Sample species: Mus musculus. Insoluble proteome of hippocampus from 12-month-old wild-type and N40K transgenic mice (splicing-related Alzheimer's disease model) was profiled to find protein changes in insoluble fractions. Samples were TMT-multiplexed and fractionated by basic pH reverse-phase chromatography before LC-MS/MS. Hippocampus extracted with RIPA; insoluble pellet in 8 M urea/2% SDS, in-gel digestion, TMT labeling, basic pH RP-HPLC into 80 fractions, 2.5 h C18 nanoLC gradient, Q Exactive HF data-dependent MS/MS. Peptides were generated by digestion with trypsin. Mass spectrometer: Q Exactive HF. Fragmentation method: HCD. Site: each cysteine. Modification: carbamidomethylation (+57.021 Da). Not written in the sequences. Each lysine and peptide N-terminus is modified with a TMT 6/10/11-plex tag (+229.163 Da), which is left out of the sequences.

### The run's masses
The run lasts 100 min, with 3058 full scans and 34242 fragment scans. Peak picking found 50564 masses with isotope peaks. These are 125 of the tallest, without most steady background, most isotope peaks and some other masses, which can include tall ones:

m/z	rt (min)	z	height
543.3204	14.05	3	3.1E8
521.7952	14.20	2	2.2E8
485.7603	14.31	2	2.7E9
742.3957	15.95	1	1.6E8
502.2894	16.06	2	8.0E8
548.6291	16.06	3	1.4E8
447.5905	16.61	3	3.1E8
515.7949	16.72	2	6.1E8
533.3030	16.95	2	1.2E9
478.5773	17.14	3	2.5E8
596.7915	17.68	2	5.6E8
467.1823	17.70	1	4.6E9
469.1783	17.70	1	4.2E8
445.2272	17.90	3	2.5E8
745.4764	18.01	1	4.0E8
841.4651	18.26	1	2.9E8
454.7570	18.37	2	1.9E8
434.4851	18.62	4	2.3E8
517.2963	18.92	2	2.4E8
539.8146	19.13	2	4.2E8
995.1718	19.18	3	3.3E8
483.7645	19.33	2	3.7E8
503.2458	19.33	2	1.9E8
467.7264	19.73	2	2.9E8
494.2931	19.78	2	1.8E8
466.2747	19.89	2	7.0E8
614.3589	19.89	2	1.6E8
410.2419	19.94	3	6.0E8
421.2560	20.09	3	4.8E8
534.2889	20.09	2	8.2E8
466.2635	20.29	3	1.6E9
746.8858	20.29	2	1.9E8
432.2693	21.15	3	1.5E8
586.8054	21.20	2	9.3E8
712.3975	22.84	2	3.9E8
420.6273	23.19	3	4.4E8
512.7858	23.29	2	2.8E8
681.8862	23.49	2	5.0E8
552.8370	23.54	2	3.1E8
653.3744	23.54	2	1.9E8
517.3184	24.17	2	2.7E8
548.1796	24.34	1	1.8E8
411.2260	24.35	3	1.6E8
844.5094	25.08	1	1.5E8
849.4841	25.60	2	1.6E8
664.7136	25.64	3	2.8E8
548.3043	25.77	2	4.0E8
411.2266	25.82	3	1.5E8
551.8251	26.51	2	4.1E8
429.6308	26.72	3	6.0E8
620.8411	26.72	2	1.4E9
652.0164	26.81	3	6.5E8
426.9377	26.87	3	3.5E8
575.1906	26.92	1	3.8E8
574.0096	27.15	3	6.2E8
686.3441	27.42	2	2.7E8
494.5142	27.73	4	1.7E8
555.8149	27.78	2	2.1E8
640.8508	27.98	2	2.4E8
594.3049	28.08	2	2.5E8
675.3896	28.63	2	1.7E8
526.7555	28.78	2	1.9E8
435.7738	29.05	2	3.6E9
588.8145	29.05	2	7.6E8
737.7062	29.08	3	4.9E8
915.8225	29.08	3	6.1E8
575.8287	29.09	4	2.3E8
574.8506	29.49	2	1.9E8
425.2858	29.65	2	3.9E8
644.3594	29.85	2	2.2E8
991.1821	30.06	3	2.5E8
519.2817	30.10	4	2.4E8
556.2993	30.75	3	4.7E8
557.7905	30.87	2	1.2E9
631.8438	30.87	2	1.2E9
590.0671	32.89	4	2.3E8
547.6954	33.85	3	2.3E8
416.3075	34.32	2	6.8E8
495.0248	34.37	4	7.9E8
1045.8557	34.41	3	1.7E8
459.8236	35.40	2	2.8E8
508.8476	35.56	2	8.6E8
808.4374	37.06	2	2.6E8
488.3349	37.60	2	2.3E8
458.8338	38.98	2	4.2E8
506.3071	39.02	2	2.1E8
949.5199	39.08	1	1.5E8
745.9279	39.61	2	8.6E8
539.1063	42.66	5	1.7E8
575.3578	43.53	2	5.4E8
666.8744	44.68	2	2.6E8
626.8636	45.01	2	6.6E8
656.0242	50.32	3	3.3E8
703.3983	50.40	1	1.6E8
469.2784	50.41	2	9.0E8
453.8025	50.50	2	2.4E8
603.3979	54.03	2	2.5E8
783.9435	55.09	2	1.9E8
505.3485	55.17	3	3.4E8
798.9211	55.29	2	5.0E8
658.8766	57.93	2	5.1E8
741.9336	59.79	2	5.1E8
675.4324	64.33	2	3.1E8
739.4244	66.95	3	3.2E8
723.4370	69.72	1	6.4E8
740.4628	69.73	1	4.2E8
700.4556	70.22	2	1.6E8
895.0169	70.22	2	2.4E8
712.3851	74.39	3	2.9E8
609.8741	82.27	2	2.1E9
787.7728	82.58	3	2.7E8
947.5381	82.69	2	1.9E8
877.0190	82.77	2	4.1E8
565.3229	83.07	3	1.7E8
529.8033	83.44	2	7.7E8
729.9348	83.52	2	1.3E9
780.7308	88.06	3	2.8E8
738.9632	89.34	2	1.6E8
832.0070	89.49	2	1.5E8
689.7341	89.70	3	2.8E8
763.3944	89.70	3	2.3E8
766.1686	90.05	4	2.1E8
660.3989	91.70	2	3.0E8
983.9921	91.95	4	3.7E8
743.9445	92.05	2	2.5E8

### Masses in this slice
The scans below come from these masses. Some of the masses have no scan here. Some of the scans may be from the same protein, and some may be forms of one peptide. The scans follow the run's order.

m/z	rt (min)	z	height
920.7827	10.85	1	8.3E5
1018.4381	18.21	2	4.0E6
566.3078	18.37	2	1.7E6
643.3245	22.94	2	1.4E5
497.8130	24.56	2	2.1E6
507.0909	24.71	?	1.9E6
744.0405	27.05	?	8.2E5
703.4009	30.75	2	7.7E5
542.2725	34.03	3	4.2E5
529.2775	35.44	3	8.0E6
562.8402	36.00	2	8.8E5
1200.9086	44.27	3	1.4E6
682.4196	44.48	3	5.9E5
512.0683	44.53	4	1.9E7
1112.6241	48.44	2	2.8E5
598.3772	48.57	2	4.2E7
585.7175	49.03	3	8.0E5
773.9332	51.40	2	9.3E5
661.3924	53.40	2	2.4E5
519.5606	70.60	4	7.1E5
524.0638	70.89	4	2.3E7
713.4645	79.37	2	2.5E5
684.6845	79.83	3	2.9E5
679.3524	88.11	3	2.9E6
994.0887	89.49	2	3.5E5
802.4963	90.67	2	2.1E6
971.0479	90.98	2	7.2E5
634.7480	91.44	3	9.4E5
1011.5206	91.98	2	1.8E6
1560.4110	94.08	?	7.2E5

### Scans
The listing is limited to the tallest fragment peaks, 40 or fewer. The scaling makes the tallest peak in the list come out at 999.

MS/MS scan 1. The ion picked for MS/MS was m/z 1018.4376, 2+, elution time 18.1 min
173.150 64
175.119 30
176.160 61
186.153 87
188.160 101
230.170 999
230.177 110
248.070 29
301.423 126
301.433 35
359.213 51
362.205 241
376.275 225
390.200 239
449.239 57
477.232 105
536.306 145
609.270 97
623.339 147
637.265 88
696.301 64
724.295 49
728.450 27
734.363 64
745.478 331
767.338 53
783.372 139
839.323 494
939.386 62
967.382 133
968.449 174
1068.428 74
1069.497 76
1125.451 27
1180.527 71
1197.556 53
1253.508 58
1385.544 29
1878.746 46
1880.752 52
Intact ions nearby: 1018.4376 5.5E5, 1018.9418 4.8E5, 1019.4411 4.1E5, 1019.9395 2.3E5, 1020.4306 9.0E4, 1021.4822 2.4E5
What each peak is: 230.17 -> cleaved tag | 248.07 -> SC internal | 362.21 -> a1 | 376.28 -> y1 | 390.20 -> b1 | 449.24 -> a2 | 477.23 -> b2 | 536.31 -> y2 | 609.27 -> a3 | 623.34 -> y3 | 637.27 -> b3 | 696.30 -> a4 | 724.30 -> b4 | 783.37 -> y4 | 839.32 -> b5 | 939.39 -> a6 | 967.38 -> b6 | 968.45 -> y6 | 1068.43 -> b7 | 1069.50 -> y7 | 1125.45 -> b8 | 1180.53 -> y8-NH3 | 1197.56 -> y8 | 1253.51 -> b9
Best candidate: CSCSDQTGQCSCK - firm, 99%
Source protein: Laminin subunit alpha-2 (Lama2, Q60675)

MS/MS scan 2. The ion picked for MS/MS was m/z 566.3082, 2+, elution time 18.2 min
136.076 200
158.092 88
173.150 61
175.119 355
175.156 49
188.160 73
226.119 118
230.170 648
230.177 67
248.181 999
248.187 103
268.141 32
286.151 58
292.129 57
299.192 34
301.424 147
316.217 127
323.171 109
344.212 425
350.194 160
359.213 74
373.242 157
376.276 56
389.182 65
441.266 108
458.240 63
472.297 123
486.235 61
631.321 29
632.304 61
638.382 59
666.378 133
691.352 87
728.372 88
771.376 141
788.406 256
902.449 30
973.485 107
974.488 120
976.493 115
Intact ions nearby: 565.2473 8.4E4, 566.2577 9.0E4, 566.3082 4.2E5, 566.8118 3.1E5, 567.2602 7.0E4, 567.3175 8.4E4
What each peak is: 136.08 -> immonium Y | 158.09 -> y1-NH3 | 175.12 -> y1 | 230.17 -> cleaved tag | 286.15 -> y2-NH3 | 316.22 -> a1 | 323.17 -> PPQ internal | 344.21 -> b1 | 389.18 -> PQY internal | 441.27 -> b2 | 486.24 -> PPQY internal | 638.38 -> a4 | 666.38 -> b4 | 691.35 -> y5 | 771.38 -> y6-NH3 | 788.41 -> y6
Best candidate: NPPQYQR - firm, 98%
Source protein: Leucine rich repeat containing 7 (Lrrc7, A0A571BEA5)

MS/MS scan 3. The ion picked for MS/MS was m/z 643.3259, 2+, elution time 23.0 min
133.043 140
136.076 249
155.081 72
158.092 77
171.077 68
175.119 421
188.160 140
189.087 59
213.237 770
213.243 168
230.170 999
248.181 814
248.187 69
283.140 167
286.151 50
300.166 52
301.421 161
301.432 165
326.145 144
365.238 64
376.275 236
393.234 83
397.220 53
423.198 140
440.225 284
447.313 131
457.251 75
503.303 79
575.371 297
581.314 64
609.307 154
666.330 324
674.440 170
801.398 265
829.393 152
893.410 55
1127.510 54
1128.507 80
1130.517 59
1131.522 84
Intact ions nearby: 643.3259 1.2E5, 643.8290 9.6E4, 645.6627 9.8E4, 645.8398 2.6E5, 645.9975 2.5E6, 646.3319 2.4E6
What each peak is: 136.08 -> immonium Y | 158.09 -> y1-NH3 | 175.12 -> y1 | 230.17 -> cleaved tag | 283.14 -> PGQ internal | 286.15 -> y2-NH3 | 365.24 -> a1 | 393.23 -> b1 | 440.23 -> y4-NH3 | 457.25 -> y4 | 581.31 -> a3 | 609.31 -> b3 | 666.33 -> b4 | 801.40 -> a5 | 829.39 -> b5 | 893.41 -> y8
Best candidate: YSEGYPGQR - fair, 80%
Source protein: Serine hydroxymethyltransferase, cytosolic (Shmt1, P50431), if the peptide is right

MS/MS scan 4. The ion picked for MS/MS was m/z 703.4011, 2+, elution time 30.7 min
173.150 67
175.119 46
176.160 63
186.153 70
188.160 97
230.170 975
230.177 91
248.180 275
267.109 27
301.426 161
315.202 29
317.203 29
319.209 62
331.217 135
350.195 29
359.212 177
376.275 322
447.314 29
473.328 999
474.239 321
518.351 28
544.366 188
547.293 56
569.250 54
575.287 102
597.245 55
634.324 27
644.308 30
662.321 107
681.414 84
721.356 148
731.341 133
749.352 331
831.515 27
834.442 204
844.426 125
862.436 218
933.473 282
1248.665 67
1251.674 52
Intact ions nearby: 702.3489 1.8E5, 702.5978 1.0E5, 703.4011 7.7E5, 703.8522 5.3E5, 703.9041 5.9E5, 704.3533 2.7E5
What each peak is: 230.17 -> cleaved tag | 331.22 -> a1 | 359.21 -> b1 | 376.28 -> y1 | 473.33 -> y2 | 474.24 -> b2 | 544.37 -> y3 | 547.29 -> a3 | 575.29 -> b3 | 634.32 -> a4 | 644.31 -> b4-H2O | 662.32 -> b4 | 721.36 -> a5 | 731.34 -> b5-H2O | 749.35 -> b5 | 831.52 -> y6 | 834.44 -> a6 | 844.43 -> b6-H2O | 862.44 -> b6 | 933.47 -> b7
Best candidate: EDTSSLAPK - firm, 99%
Source protein: Major facilitator superfamily domain-containing protein 4A (Mfsd4a, Q6PDC8)

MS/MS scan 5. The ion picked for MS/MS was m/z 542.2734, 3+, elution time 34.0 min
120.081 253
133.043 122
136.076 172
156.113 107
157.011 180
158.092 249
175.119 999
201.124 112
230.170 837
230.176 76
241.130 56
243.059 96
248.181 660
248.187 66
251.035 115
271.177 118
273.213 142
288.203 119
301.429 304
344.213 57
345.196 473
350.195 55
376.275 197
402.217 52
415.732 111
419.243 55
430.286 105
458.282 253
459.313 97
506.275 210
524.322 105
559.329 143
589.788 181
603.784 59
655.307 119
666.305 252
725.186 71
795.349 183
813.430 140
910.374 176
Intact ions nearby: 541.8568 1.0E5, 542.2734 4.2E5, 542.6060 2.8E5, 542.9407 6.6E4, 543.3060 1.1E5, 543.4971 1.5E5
What each peak is: 133.04 -> immonium C(cam) | 158.09 -> y1-NH3 | 175.12 -> y1 | 230.17 -> cleaved tag | 271.18 -> y2-NH3 | 288.20 -> y2 | 345.20 -> b1 | 402.22 -> y3-NH3 | 415.73 -> b5²⁺ | 419.24 -> y3 | 430.29 -> a2 | 458.28 -> b2 | 506.28 -> y4 | 559.33 -> b3 | 603.78 -> b8²⁺ | 666.31 -> y5 | 795.35 -> y6 | 813.43 -> b5-NH3 | 910.37 -> y7
Best candidate: DITRDECSMLR - firm, 99%
Source protein: Serine-rich coiled-coil domain-containing protein 1 (Ccser1, Q8C0C4)

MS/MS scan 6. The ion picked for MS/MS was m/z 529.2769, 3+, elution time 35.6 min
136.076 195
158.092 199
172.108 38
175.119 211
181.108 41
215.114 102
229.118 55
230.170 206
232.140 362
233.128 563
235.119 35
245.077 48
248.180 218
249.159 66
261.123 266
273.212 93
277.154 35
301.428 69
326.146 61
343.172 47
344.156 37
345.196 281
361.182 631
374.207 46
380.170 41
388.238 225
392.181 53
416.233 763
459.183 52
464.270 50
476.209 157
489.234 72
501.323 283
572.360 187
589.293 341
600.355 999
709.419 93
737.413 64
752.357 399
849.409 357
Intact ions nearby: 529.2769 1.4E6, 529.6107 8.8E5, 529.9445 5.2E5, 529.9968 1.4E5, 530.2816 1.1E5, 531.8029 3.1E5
What each peak is: 136.08 -> immonium Y | 158.09 -> y1-NH3 | 175.12 -> y1 | 215.11 -> y2-NH3 | 229.12 -> LD internal | 230.17 -> cleaved tag | 232.14 -> y2 | 233.13 -> PY-CO internal | 235.12 -> HP internal | 245.08 -> DE internal | 249.16 -> YL-CO internal | 261.12 -> PY internal | 277.15 -> YL internal | 343.17 -> y3-H2O | 344.16 -> y3-NH3 | 345.20 -> b1 | 361.18 -> y3 | 374.21 -> PYL internal | 388.24 -> a2 | 392.18 -> YLD internal | 416.23 -> b2 | 459.18 -> y4-NH3 | 476.21 -> y4 | 489.23 -> PYLD internal | 501.32 -> a3 | 572.36 -> a4 | 589.29 -> y5 | 600.36 -> b4 | 709.42 -> a5 | 737.41 -> b5 | 752.36 -> y6 | 849.41 -> y7
Best candidate: DALAHPYLDEGR - firm, 99%
Source protein: Serine/threonine-protein kinase NLK (Nlk, O54949)

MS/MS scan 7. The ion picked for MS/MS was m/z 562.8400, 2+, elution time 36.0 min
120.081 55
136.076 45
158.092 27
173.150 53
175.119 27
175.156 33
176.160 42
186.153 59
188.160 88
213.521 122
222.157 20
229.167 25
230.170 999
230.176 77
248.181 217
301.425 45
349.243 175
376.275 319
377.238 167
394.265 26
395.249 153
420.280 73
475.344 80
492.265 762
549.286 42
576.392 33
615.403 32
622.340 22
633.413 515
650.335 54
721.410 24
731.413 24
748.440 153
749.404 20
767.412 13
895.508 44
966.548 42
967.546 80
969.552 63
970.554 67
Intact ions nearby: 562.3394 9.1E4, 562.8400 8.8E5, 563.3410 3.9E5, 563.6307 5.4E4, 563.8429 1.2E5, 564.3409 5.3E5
What each peak is: no assignments
Best candidate: unidentified

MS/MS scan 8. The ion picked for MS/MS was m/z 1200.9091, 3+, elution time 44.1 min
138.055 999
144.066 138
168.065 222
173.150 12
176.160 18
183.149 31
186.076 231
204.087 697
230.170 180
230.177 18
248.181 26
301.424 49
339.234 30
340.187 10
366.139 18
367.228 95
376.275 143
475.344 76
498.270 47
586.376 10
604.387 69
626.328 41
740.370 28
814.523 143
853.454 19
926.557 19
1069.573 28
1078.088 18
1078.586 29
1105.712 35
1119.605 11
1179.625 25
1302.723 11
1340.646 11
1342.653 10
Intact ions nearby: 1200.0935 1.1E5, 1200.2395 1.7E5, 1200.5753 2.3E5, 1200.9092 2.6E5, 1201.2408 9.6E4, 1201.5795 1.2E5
What each peak is: no assignments
Best candidate: unassigned

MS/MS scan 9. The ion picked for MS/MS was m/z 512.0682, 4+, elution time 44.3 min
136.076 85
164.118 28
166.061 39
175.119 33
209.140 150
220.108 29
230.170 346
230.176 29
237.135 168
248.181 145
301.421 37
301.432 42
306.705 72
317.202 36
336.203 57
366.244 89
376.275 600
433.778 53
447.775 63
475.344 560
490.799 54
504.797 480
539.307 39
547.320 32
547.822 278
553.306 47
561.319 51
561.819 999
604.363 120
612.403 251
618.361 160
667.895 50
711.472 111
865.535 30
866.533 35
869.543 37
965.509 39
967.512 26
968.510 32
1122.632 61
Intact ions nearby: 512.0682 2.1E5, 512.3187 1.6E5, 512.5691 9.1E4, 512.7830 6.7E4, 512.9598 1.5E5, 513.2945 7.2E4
What each peak is: 136.08 -> immonium Y | 209.14 -> VH-CO internal | 230.17 -> cleaved tag | 237.14 -> VH internal | 306.71 -> y3²⁺ | 336.20 -> VVH internal | 366.24 -> b3²⁺ | 376.28 -> y1 | 447.78 -> b4²⁺ | 475.34 -> y2 | 504.80 -> b5²⁺ | 553.31 -> b6-NH3²⁺ | 561.82 -> b6²⁺ | 612.40 -> y3 | 618.36 -> b7²⁺ | 667.90 -> b8²⁺ | 711.47 -> y4 | 1122.63 -> b6
Best candidate: KGSYNNIVVHVK - firm, 99%
Source protein: Laminin subunit alpha-2 (Lama2, Q60675)

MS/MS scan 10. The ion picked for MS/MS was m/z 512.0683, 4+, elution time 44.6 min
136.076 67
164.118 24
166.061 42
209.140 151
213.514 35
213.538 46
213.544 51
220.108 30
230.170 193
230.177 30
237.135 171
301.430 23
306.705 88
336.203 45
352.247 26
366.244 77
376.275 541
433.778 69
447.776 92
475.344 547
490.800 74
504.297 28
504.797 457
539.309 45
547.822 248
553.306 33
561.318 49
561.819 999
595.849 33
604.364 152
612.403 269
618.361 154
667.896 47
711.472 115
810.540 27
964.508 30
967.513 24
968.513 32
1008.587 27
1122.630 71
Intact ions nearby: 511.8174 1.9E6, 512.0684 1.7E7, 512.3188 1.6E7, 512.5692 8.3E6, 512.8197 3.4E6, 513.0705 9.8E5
The same precursor as scan 9 and at about the same time. Recurring here: that scan's b6²⁺, b7²⁺, b8²⁺, y1, y2, y3, y3²⁺ and y4.
What each peak is: 136.08 -> immonium Y | 209.14 -> VH-CO internal | 230.17 -> cleaved tag | 237.14 -> VH internal | 306.71 -> y3²⁺ | 336.20 -> VVH internal | 366.24 -> b3²⁺ | 376.28 -> y1 | 447.78 -> b4²⁺ | 475.34 -> y2 | 504.80 -> b5²⁺ | 553.31 -> b6-NH3²⁺ | 561.82 -> b6²⁺ | 612.40 -> y3 | 618.36 -> b7²⁺ | 667.90 -> b8²⁺ | 711.47 -> y4 | 810.54 -> y5 | 1008.59 -> b5 | 1122.63 -> b6
Best candidate: KGSYNNIVVHVK - firm, 99%
Source protein: Laminin subunit alpha-2 (Lama2, Q60675)

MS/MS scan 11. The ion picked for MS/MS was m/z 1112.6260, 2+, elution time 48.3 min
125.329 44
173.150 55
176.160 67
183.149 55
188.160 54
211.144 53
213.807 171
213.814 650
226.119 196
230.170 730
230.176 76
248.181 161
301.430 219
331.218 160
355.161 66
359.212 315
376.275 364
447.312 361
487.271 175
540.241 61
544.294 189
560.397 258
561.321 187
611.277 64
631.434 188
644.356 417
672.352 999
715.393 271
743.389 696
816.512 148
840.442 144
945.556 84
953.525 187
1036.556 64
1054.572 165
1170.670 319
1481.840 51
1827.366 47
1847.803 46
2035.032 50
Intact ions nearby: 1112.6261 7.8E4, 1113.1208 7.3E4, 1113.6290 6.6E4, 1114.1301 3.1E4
What each peak is: 183.15 -> PI-CO internal | 211.14 -> PI internal | 226.12 -> PQ internal | 230.17 -> cleaved tag | 331.22 -> a1 | 355.16 -> PQQ(deam) internal | 359.21 -> b1 | 376.28 -> y1 | 447.31 -> y2 | 487.27 -> b2 | 540.24 -> PQQ(deam)GQ internal | 544.29 -> b3 | 560.40 -> y3 | 611.28 -> PQQ(deam)GQA internal | 631.43 -> y4 | 644.36 -> a4 | 672.35 -> b4 | 715.39 -> a5 | 743.39 -> b5 | 816.51 -> y6 | 840.44 -> b6 | 945.56 -> y7 | 953.53 -> b7 | 1036.56 -> b8-H2O | 1054.57 -> b8 | 1170.67 -> y9 | 1481.84 -> y12
Best candidate: EQGQAPITPQQ(deam)GQALAK - good, 95%
Source protein: Rho-related GTP-binding protein RhoG (Rhog, P84096)

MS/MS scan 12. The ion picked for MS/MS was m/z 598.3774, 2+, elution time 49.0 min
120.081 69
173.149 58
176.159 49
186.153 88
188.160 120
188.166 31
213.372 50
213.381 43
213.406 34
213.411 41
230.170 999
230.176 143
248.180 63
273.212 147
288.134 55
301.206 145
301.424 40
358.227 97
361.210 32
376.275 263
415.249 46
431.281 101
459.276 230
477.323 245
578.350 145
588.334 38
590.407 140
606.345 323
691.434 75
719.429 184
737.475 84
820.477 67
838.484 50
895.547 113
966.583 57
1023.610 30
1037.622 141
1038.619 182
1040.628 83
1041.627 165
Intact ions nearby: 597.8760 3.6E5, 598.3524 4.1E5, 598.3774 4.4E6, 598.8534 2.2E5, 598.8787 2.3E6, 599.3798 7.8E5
What each peak is: 120.08 -> immonium F | 230.17 -> cleaved tag | 273.21 -> a1 | 301.21 -> b1 | 358.23 -> b2 | 376.28 -> y1 | 431.28 -> a3 | 459.28 -> b3 | 477.32 -> y2 | 578.35 -> a4 | 588.33 -> b4-H2O | 590.41 -> y3 | 606.35 -> b4 | 691.43 -> a5 | 719.43 -> b5 | 737.48 -> y4 | 820.48 -> b6 | 895.55 -> y6
Best candidate: AGTFLTK - firm, 99%
Source protein: Laminin subunit alpha-2 (Lama2, Q60675)

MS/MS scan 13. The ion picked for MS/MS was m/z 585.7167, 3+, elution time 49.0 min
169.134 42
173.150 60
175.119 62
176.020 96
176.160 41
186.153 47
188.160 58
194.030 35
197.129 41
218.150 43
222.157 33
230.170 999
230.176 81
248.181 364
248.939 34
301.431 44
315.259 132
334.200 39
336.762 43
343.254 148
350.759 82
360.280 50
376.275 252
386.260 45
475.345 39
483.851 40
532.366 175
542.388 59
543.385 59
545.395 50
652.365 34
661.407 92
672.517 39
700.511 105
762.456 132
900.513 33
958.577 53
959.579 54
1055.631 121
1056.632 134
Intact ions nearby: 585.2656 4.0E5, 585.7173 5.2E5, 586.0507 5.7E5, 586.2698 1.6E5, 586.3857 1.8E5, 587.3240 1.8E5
What each peak is: 230.17 -> cleaved tag | 315.26 -> a1 | 343.25 -> b1 | 350.76 -> b2²⁺ | 376.28 -> y1 | 475.35 -> y2 | 532.37 -> y3 | 661.41 -> y4 | 672.52 -> a2 | 700.51 -> b2 | 762.46 -> y5 | 958.58 -> y7 | 959.58 -> y7 13C | 1055.63 -> y8 | 1056.63 -> y8 13C
Best candidate: LKPPVTEGVK - firm, 99%
Source protein: Neuron navigator 3 (Nav3, Q80TN7)

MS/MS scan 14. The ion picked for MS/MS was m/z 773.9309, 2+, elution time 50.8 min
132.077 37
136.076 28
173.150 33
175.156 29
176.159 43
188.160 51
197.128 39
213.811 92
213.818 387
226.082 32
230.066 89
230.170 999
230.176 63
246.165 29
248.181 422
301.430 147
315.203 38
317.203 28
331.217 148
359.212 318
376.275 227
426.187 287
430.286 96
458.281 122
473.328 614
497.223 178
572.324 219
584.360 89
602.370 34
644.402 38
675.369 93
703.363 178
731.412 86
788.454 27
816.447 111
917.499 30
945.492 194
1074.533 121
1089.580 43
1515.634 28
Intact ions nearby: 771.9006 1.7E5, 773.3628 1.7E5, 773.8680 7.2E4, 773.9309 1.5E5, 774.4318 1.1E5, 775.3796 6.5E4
What each peak is: 230.17 -> cleaved tag | 331.22 -> a1 | 359.21 -> b1 | 376.28 -> y1 | 430.29 -> a2 | 458.28 -> b2 | 473.33 -> y2 | 572.32 -> b3 | 584.36 -> y3-H2O | 602.37 -> y3 | 675.37 -> a4 | 703.36 -> b4 | 731.41 -> y4 | 788.45 -> a5 | 816.45 -> b5 | 917.50 -> a6 | 945.49 -> b6 | 1074.53 -> b7 | 1089.58 -> y7
Best candidate: EVNMLEEPK - firm, 99%
Source protein: Serine-rich coiled-coil domain-containing protein 1 (Ccser1, Q8C0C4)

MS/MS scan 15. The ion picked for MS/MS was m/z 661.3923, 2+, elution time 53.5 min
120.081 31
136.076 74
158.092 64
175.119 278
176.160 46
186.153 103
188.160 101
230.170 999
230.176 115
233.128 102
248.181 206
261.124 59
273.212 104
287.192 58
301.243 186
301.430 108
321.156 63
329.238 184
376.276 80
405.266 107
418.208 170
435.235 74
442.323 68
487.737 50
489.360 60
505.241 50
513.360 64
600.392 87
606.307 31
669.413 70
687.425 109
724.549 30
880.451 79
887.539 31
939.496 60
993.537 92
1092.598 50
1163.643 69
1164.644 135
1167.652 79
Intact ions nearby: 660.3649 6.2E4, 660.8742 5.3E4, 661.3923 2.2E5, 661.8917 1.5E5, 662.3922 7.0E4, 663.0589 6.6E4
What each peak is: 136.08 -> immonium Y | 158.09 -> y1-NH3 | 175.12 -> y1 | 230.17 -> cleaved tag | 301.24 -> a1 | 321.16 -> y2-NH3 | 329.24 -> b1 | 418.21 -> y3-NH3 | 435.24 -> y3 | 442.32 -> b2 | 505.24 -> y4-NH3 | 513.36 -> b3 | 600.39 -> b4 | 669.41 -> b5-H2O | 687.43 -> b5 | 880.45 -> y8 | 887.54 -> b7 | 993.54 -> y9
Best candidate: VLASSLSPYR - good, 90%
Source protein: Serine-rich coiled-coil domain-containing protein 1 (Ccser1, Q8C0C4)

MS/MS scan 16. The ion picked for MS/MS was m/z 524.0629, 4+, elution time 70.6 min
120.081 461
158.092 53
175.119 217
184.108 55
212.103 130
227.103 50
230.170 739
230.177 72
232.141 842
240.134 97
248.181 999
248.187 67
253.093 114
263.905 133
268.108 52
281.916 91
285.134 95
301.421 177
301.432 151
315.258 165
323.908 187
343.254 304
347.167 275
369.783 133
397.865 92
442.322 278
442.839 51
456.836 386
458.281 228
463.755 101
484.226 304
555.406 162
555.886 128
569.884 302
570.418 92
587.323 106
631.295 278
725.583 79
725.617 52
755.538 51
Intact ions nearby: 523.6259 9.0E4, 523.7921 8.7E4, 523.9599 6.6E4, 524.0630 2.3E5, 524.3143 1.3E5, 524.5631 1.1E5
What each peak is: 120.08 -> immonium F | 158.09 -> y1-NH3 | 175.12 -> y1 | 184.11 -> PN-CO internal | 212.10 -> PN internal | 227.10 -> PE internal | 230.17 -> cleaved tag | 232.14 -> y2 | 253.09 -> HD internal | 285.13 -> FH internal | 315.26 -> a1 | 343.25 -> b1 | 347.17 -> y3 | 442.32 -> b2 | 456.84 -> b4²⁺ | 484.23 -> y4 | 555.41 -> b3 | 569.88 -> b6²⁺ | 570.42 -> VIK internal | 631.30 -> y5
Best candidate: IVIKPEPNLFHDGR - firm, 99%
Source protein: Laminin subunit alpha-2 (Lama2, Q60675)

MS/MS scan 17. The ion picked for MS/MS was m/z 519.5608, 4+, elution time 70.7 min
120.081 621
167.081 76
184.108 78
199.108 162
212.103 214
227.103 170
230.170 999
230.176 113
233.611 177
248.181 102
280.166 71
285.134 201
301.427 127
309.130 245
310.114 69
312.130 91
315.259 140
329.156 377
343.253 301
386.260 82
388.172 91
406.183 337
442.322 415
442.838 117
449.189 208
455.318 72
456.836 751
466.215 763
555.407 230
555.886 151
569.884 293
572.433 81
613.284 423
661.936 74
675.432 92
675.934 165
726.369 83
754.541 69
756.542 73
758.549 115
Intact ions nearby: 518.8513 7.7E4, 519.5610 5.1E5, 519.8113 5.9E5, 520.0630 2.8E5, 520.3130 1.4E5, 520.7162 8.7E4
Relative to scan 16, the neutral mass is about 18.01 Da lighter. Shared peaks include that scan's b1, b2, b3, b4²⁺ and b6²⁺. Moved by the same mass: that scan's y3 to 329.16, y4 to 466.22, y5 to 613.28.
What each peak is: 120.08 -> immonium F | 184.11 -> PN-CO internal | 199.11 -> PE-CO internal | 212.10 -> PN internal | 227.10 -> PE internal | 230.17 -> cleaved tag | 233.61 -> y4²⁺ | 285.13 -> FH internal | 312.13 -> y3-NH3 | 315.26 -> a1 | 329.16 -> y3 | 343.25 -> b1 | 442.32 -> b2 | 449.19 -> y4-NH3 | 455.32 -> KP internal | 456.84 -> b4²⁺ | 466.22 -> y4 | 555.41 -> b3 | 569.88 -> b6²⁺ | 613.28 -> y5 | 675.43 -> b8²⁺ | 726.37 -> y6
Best candidate: IVIKPEPNLFHD(-h2o)GR - good, 85%
Source protein: Laminin subunit alpha-2 (Lama2, Q60675)

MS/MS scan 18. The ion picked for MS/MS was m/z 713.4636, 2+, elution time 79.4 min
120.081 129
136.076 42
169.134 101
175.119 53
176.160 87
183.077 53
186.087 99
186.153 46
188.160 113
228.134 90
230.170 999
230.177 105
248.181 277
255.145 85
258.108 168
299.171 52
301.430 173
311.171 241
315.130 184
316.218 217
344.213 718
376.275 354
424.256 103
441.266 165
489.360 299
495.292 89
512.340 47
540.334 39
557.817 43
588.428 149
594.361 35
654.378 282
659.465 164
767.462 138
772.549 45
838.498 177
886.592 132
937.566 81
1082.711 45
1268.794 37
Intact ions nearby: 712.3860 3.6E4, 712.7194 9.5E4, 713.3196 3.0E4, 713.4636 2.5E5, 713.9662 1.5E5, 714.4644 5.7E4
What each peak is: 228.13 -> NL internal | 230.17 -> cleaved tag | 299.17 -> NLA internal | 311.17 -> PVN internal | 316.22 -> a1 | 344.21 -> b1 | 376.28 -> y1 | 424.26 -> PVNL internal | 441.27 -> b2 | 489.36 -> y2 | 495.29 -> PVNLA internal | 512.34 -> a3 | 540.33 -> b3 | 588.43 -> y3 | 594.36 -> PVNLAV internal | 654.38 -> b4 | 659.47 -> y4 | 767.46 -> b5 | 772.55 -> y5 | 838.50 -> b6 | 886.59 -> y6 | 937.57 -> b7 | 1082.71 -> y8
Best candidate: NPVNLAVLK - firm, 99%
Source protein: Glutamate receptor (Gria1, Q7TNB5)

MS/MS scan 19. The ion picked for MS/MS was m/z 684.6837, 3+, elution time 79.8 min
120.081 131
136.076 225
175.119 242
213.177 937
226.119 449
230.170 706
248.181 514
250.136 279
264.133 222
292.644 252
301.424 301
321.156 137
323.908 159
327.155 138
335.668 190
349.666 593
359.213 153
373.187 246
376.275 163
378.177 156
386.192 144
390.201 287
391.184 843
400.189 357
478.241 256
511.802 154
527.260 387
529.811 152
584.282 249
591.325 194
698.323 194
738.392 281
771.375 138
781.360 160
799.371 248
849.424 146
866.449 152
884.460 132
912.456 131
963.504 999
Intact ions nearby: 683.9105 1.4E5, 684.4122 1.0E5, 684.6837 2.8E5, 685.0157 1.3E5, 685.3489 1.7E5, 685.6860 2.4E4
What each peak is: 120.08 -> immonium F | 136.08 -> immonium Y | 175.12 -> y1 | 226.12 -> PQ internal | 230.17 -> cleaved tag | 264.13 -> b2²⁺ | 292.64 -> b3²⁺ | 321.16 -> y2-NH3 | 349.67 -> b4²⁺ | 373.19 -> PQF internal | 390.20 -> b1 | 391.18 -> b5-H2O²⁺ | 400.19 -> b5²⁺ | 478.24 -> y4-CH4SO | 527.26 -> b2 | 584.28 -> b3 | 591.33 -> y5-CH4SO | 698.32 -> b4 | 738.39 -> y6-CH4SO | 771.38 -> a5 | 781.36 -> b5-H2O | 799.37 -> b5 | 849.42 -> b13-NH3²⁺ | 866.45 -> y7-CH4SO | 884.46 -> a6 | 912.46 -> b6 | 963.50 -> y8-CH4SO
Best candidate: CHGNTLLPQFLGM(ox)YR - firm, 99%
Source protein: Phosphatidylinositol 5-phosphate 4-kinase type-2 beta (Pip4k2b, Q80XI4) (or a close relative)

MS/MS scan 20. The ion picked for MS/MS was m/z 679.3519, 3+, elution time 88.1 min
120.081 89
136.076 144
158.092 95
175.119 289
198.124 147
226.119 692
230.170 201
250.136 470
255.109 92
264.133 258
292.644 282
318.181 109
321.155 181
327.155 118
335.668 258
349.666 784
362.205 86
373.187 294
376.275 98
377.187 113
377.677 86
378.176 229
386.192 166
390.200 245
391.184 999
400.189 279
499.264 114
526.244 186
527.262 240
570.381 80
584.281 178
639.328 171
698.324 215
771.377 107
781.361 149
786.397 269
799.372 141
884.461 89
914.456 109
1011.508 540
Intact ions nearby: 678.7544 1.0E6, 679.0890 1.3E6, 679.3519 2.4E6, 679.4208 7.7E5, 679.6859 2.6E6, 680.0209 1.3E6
Relative to scan 19, this peptide measures about 16.00 Da lighter. Shared peaks include scan 19's b2²⁺, b3, b3²⁺, b4, b4²⁺, b5, b5²⁺ and y1.
What each peak is: 120.08 -> immonium F | 136.08 -> immonium Y | 158.09 -> y1-NH3 | 175.12 -> y1 | 198.12 -> PQ-CO internal | 226.12 -> PQ internal | 230.17 -> cleaved tag | 264.13 -> b2²⁺ | 292.64 -> b3²⁺ | 318.18 -> FLG internal | 321.16 -> y2-NH3 | 349.67 -> b4²⁺ | 362.21 -> a1 | 373.19 -> PQF internal | 390.20 -> b1 | 391.18 -> b5-H2O²⁺ | 400.19 -> b5²⁺ | 499.26 -> a2 | 526.24 -> y4 | 527.26 -> b2 | 584.28 -> b3 | 639.33 -> y5 | 698.32 -> b4 | 771.38 -> a5 | 781.36 -> b5-H2O | 786.40 -> y6 | 799.37 -> b5 | 914.46 -> y7 | 1011.51 -> y8
Best candidate: CHGNTLLPQFLGMYR - firm, 99%
Source protein: Phosphatidylinositol 5-phosphate 4-kinase type-2 beta (Pip4k2b, Q80XI4) (or a close relative)

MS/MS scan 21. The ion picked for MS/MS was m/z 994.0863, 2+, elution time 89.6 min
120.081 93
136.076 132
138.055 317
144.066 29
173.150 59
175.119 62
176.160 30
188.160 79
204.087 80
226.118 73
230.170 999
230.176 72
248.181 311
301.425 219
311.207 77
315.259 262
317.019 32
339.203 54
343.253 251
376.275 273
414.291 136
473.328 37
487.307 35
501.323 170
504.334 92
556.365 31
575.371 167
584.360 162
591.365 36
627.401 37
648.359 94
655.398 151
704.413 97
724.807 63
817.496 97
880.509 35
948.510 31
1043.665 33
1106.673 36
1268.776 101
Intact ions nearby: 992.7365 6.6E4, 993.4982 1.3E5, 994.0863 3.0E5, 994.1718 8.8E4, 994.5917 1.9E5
What each peak is: 226.12 -> APG internal | 230.17 -> cleaved tag | 315.26 -> a1 | 339.20 -> PGAL internal | 343.25 -> b1 | 376.28 -> y1 | 414.29 -> b2 | 473.33 -> a3 | 487.31 -> y2-NH3 | 501.32 -> b3 | 504.33 -> y2 | 575.37 -> y3 | 584.36 -> b4-CH4SO | 648.36 -> b4 | 655.40 -> b5-CH4SO | 704.41 -> y4 | 817.50 -> y5 | 880.51 -> b8-CH4SO | 1043.67 -> y7 | 1106.67 -> b10-CH4SO | 1268.78 -> y10
Best candidate: IASM(ox)APGALLLEAQK - firm, 99%
Source protein: Vacuolar protein sorting-associated protein 16 homolog (Vps16, Q920Q4)

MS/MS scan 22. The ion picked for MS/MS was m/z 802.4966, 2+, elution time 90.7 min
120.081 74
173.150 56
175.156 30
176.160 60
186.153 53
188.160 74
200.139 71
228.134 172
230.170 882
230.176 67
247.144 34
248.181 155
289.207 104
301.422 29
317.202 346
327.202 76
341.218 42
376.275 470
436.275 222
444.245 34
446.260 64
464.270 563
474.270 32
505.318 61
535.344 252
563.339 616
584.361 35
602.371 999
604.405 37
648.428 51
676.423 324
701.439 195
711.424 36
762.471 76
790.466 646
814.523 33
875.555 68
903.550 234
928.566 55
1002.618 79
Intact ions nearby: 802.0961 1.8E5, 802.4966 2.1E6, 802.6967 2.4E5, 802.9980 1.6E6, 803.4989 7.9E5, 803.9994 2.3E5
What each peak is: 120.08 -> immonium F | 200.14 -> IN-CO internal | 228.13 -> IN internal | 230.17 -> cleaved tag | 247.14 -> FV internal | 289.21 -> a1 | 317.20 -> b1 | 327.20 -> VIN internal | 341.22 -> INI internal | 376.28 -> y1 | 436.28 -> a2 | 446.26 -> b2-H2O | 464.27 -> b2 | 474.27 -> FVIN internal | 505.32 -> y2 | 535.34 -> a3 | 563.34 -> b3 | 584.36 -> y3-H2O | 602.37 -> y3 | 648.43 -> a4 | 676.42 -> b4 | 701.44 -> y4 | 762.47 -> a5 | 790.47 -> b5 | 814.52 -> y5 | 875.56 -> a6 | 903.55 -> b6 | 928.57 -> y6 | 1002.62 -> b7
Best candidate: SFVINIVPEK - firm, 99%
Source protein: Intermembrane lipid transfer protein VPS13A (Vps13a, Q5H8C4)

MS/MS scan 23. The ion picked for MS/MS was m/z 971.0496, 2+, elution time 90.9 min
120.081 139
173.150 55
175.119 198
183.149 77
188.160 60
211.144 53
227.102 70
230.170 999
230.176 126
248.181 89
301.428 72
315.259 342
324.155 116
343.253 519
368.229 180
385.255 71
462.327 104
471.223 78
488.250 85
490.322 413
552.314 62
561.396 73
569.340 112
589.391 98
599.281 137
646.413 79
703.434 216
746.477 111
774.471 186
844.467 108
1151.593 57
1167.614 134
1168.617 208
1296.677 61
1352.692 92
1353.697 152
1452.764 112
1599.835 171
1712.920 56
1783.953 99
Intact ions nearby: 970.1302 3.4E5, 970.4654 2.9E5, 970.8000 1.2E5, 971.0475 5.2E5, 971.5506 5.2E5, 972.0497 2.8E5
What each peak is: 120.08 -> immonium F | 175.12 -> y1 | 183.15 -> PL-CO internal | 211.14 -> PL internal | 227.10 -> PE internal | 230.17 -> cleaved tag | 315.26 -> a1 | 324.16 -> PPE internal | 343.25 -> b1 | 368.23 -> y3-NH3 | 385.26 -> y3 | 462.33 -> a2 | 471.22 -> PPEF internal | 490.32 -> b2 | 552.31 -> y5-NH3 | 561.40 -> a3 | 569.34 -> y5 | 589.39 -> b3 | 599.28 -> PPEFQ internal | 646.41 -> b4 | 703.43 -> b5 | 746.48 -> a6 | 774.47 -> b6 | 844.47 -> y7 | 1167.61 -> y10 | 1352.69 -> y13 | 1353.70 -> y13 13C | 1452.76 -> b12-NH3
Best candidate: LFVGGAPPEFQPSPLR - firm, 99%
Source protein: Laminin subunit alpha-2 (Lama2, Q60675)

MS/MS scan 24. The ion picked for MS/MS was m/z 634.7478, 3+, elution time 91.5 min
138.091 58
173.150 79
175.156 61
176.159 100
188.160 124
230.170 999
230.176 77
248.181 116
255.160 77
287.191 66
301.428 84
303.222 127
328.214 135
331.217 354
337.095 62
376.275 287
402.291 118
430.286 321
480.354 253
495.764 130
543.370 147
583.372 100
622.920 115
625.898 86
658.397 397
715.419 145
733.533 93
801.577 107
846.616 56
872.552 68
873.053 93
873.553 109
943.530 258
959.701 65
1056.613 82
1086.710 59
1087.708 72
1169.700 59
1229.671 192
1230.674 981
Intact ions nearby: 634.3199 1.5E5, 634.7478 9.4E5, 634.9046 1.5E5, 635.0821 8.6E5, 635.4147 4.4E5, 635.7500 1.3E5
What each peak is: 230.17 -> cleaved tag | 303.22 -> a1 | 331.22 -> b1 | 376.28 -> y1 | 402.29 -> a2 | 430.29 -> b2 | 480.35 -> y4²⁺ | 543.37 -> b3 | 622.92 -> y7²⁺ | 658.40 -> b4 | 715.42 -> b5 | 733.53 -> y2 | 846.62 -> y3 | 943.53 -> b7 | 959.70 -> y4 | 1056.61 -> b8 | 1169.70 -> b9
Best candidate: TVIDGLDLLKK - firm, 99%
Source protein: Nonsense-mediated mRNA decay factor SMG5 (Smg5, Q6ZPY2)

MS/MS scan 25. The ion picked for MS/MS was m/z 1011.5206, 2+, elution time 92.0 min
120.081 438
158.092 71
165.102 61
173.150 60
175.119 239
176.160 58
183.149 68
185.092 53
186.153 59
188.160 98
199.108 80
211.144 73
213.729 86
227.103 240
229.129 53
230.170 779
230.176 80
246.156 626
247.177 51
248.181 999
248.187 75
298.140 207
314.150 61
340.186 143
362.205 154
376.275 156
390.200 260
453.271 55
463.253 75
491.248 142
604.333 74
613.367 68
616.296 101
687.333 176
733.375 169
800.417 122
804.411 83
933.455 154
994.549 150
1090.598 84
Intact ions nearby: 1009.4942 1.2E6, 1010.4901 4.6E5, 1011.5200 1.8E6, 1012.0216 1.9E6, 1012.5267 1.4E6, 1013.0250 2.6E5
What each peak is: 158.09 -> y1-NH3 | 175.12 -> y1 | 229.13 -> y2-NH3 | 230.17 -> cleaved tag | 246.16 -> y2 | 298.14 -> AEP internal | 340.19 -> EPL internal | 362.21 -> a1 | 390.20 -> b1 | 453.27 -> PLEI internal | 463.25 -> a2 | 491.25 -> b2 | 604.33 -> b3 | 733.38 -> b4 | 804.41 -> b5 | 933.46 -> b6
Best candidate: CTIEAEPLEIIYDAR - good, 90%
Source protein: Intermembrane lipid transfer protein VPS13A (Vps13a, Q5H8C4)

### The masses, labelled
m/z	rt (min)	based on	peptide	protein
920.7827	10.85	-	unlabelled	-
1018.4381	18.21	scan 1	CSCSDQTGQCSCK	Lama2
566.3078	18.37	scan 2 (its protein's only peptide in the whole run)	NPPQYQR	Lrrc7 (rests on one peptide)
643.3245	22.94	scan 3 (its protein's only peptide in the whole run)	YSEGYPGQR (uncertain)	Shmt1, if the peptide is right (rests on one peptide)
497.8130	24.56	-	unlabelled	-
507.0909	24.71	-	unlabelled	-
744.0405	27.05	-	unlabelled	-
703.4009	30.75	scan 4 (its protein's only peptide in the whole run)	EDTSSLAPK	Mfsd4a (rests on one peptide)
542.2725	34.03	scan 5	DITRDECSMLR	Ccser1
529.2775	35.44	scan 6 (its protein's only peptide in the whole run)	DALAHPYLDEGR	Nlk (rests on one peptide)
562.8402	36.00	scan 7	unlabelled	-
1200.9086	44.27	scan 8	unlabelled	-
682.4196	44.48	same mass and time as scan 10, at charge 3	KGSYNNIVVHVK	Lama2
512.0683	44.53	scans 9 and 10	KGSYNNIVVHVK	Lama2
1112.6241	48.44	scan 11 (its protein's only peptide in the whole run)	EQGQAPITPQQ(deam)GQALAK	Rhog (rests on one peptide)
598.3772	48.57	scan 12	AGTFLTK	Lama2
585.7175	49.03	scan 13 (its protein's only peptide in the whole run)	LKPPVTEGVK	Nav3 (rests on one peptide)
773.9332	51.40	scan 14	EVNMLEEPK	Ccser1
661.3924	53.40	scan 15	VLASSLSPYR	Ccser1
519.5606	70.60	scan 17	IVIKPEPNLFHD(-h2o)GR	Lama2
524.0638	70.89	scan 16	IVIKPEPNLFHDGR	Lama2
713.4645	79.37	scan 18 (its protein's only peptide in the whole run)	NPVNLAVLK	Gria1 (rests on one peptide)
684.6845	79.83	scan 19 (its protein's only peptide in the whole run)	CHGNTLLPQFLGM(ox)YR	Pip4k2b (or a close relative) (rests on one peptide)
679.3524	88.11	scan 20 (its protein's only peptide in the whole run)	CHGNTLLPQFLGMYR	Pip4k2b (or a close relative) (rests on one peptide)
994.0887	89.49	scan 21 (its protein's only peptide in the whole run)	IASM(ox)APGALLLEAQK	Vps16 (rests on one peptide)
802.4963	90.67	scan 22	SFVINIVPEK	Vps13a
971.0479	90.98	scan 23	LFVGGAPPEFQPSPLR	Lama2
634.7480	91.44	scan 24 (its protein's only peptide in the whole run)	TVIDGLDLLKK	Smg5 (rests on one peptide)
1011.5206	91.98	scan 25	CTIEAEPLEIIYDAR	Vps13a
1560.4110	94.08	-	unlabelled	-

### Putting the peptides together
- Scans 1, 9, 10, 12, 16, 17 and 23: 5 peptides of Laminin subunit alpha-2 (Lama2, Q60675). These scans cover residues 328-334, 1121-1133, 2160-2171, 2605-2618 and 2656-2671 of its 3118 residues.
- Scans 5, 14 and 15: 3 peptides of Serine-rich coiled-coil domain-containing protein 1 (Ccser1, Q8C0C4). These scans cover residues 440-449, 557-565 and 667-677 of its 895 residues.
- Scans 22 and 25: 2 peptides of Intermembrane lipid transfer protein VPS13A (Vps13a, Q5H8C4). These scans cover residues 580-594 and 2069-2078 of its 3166 residues.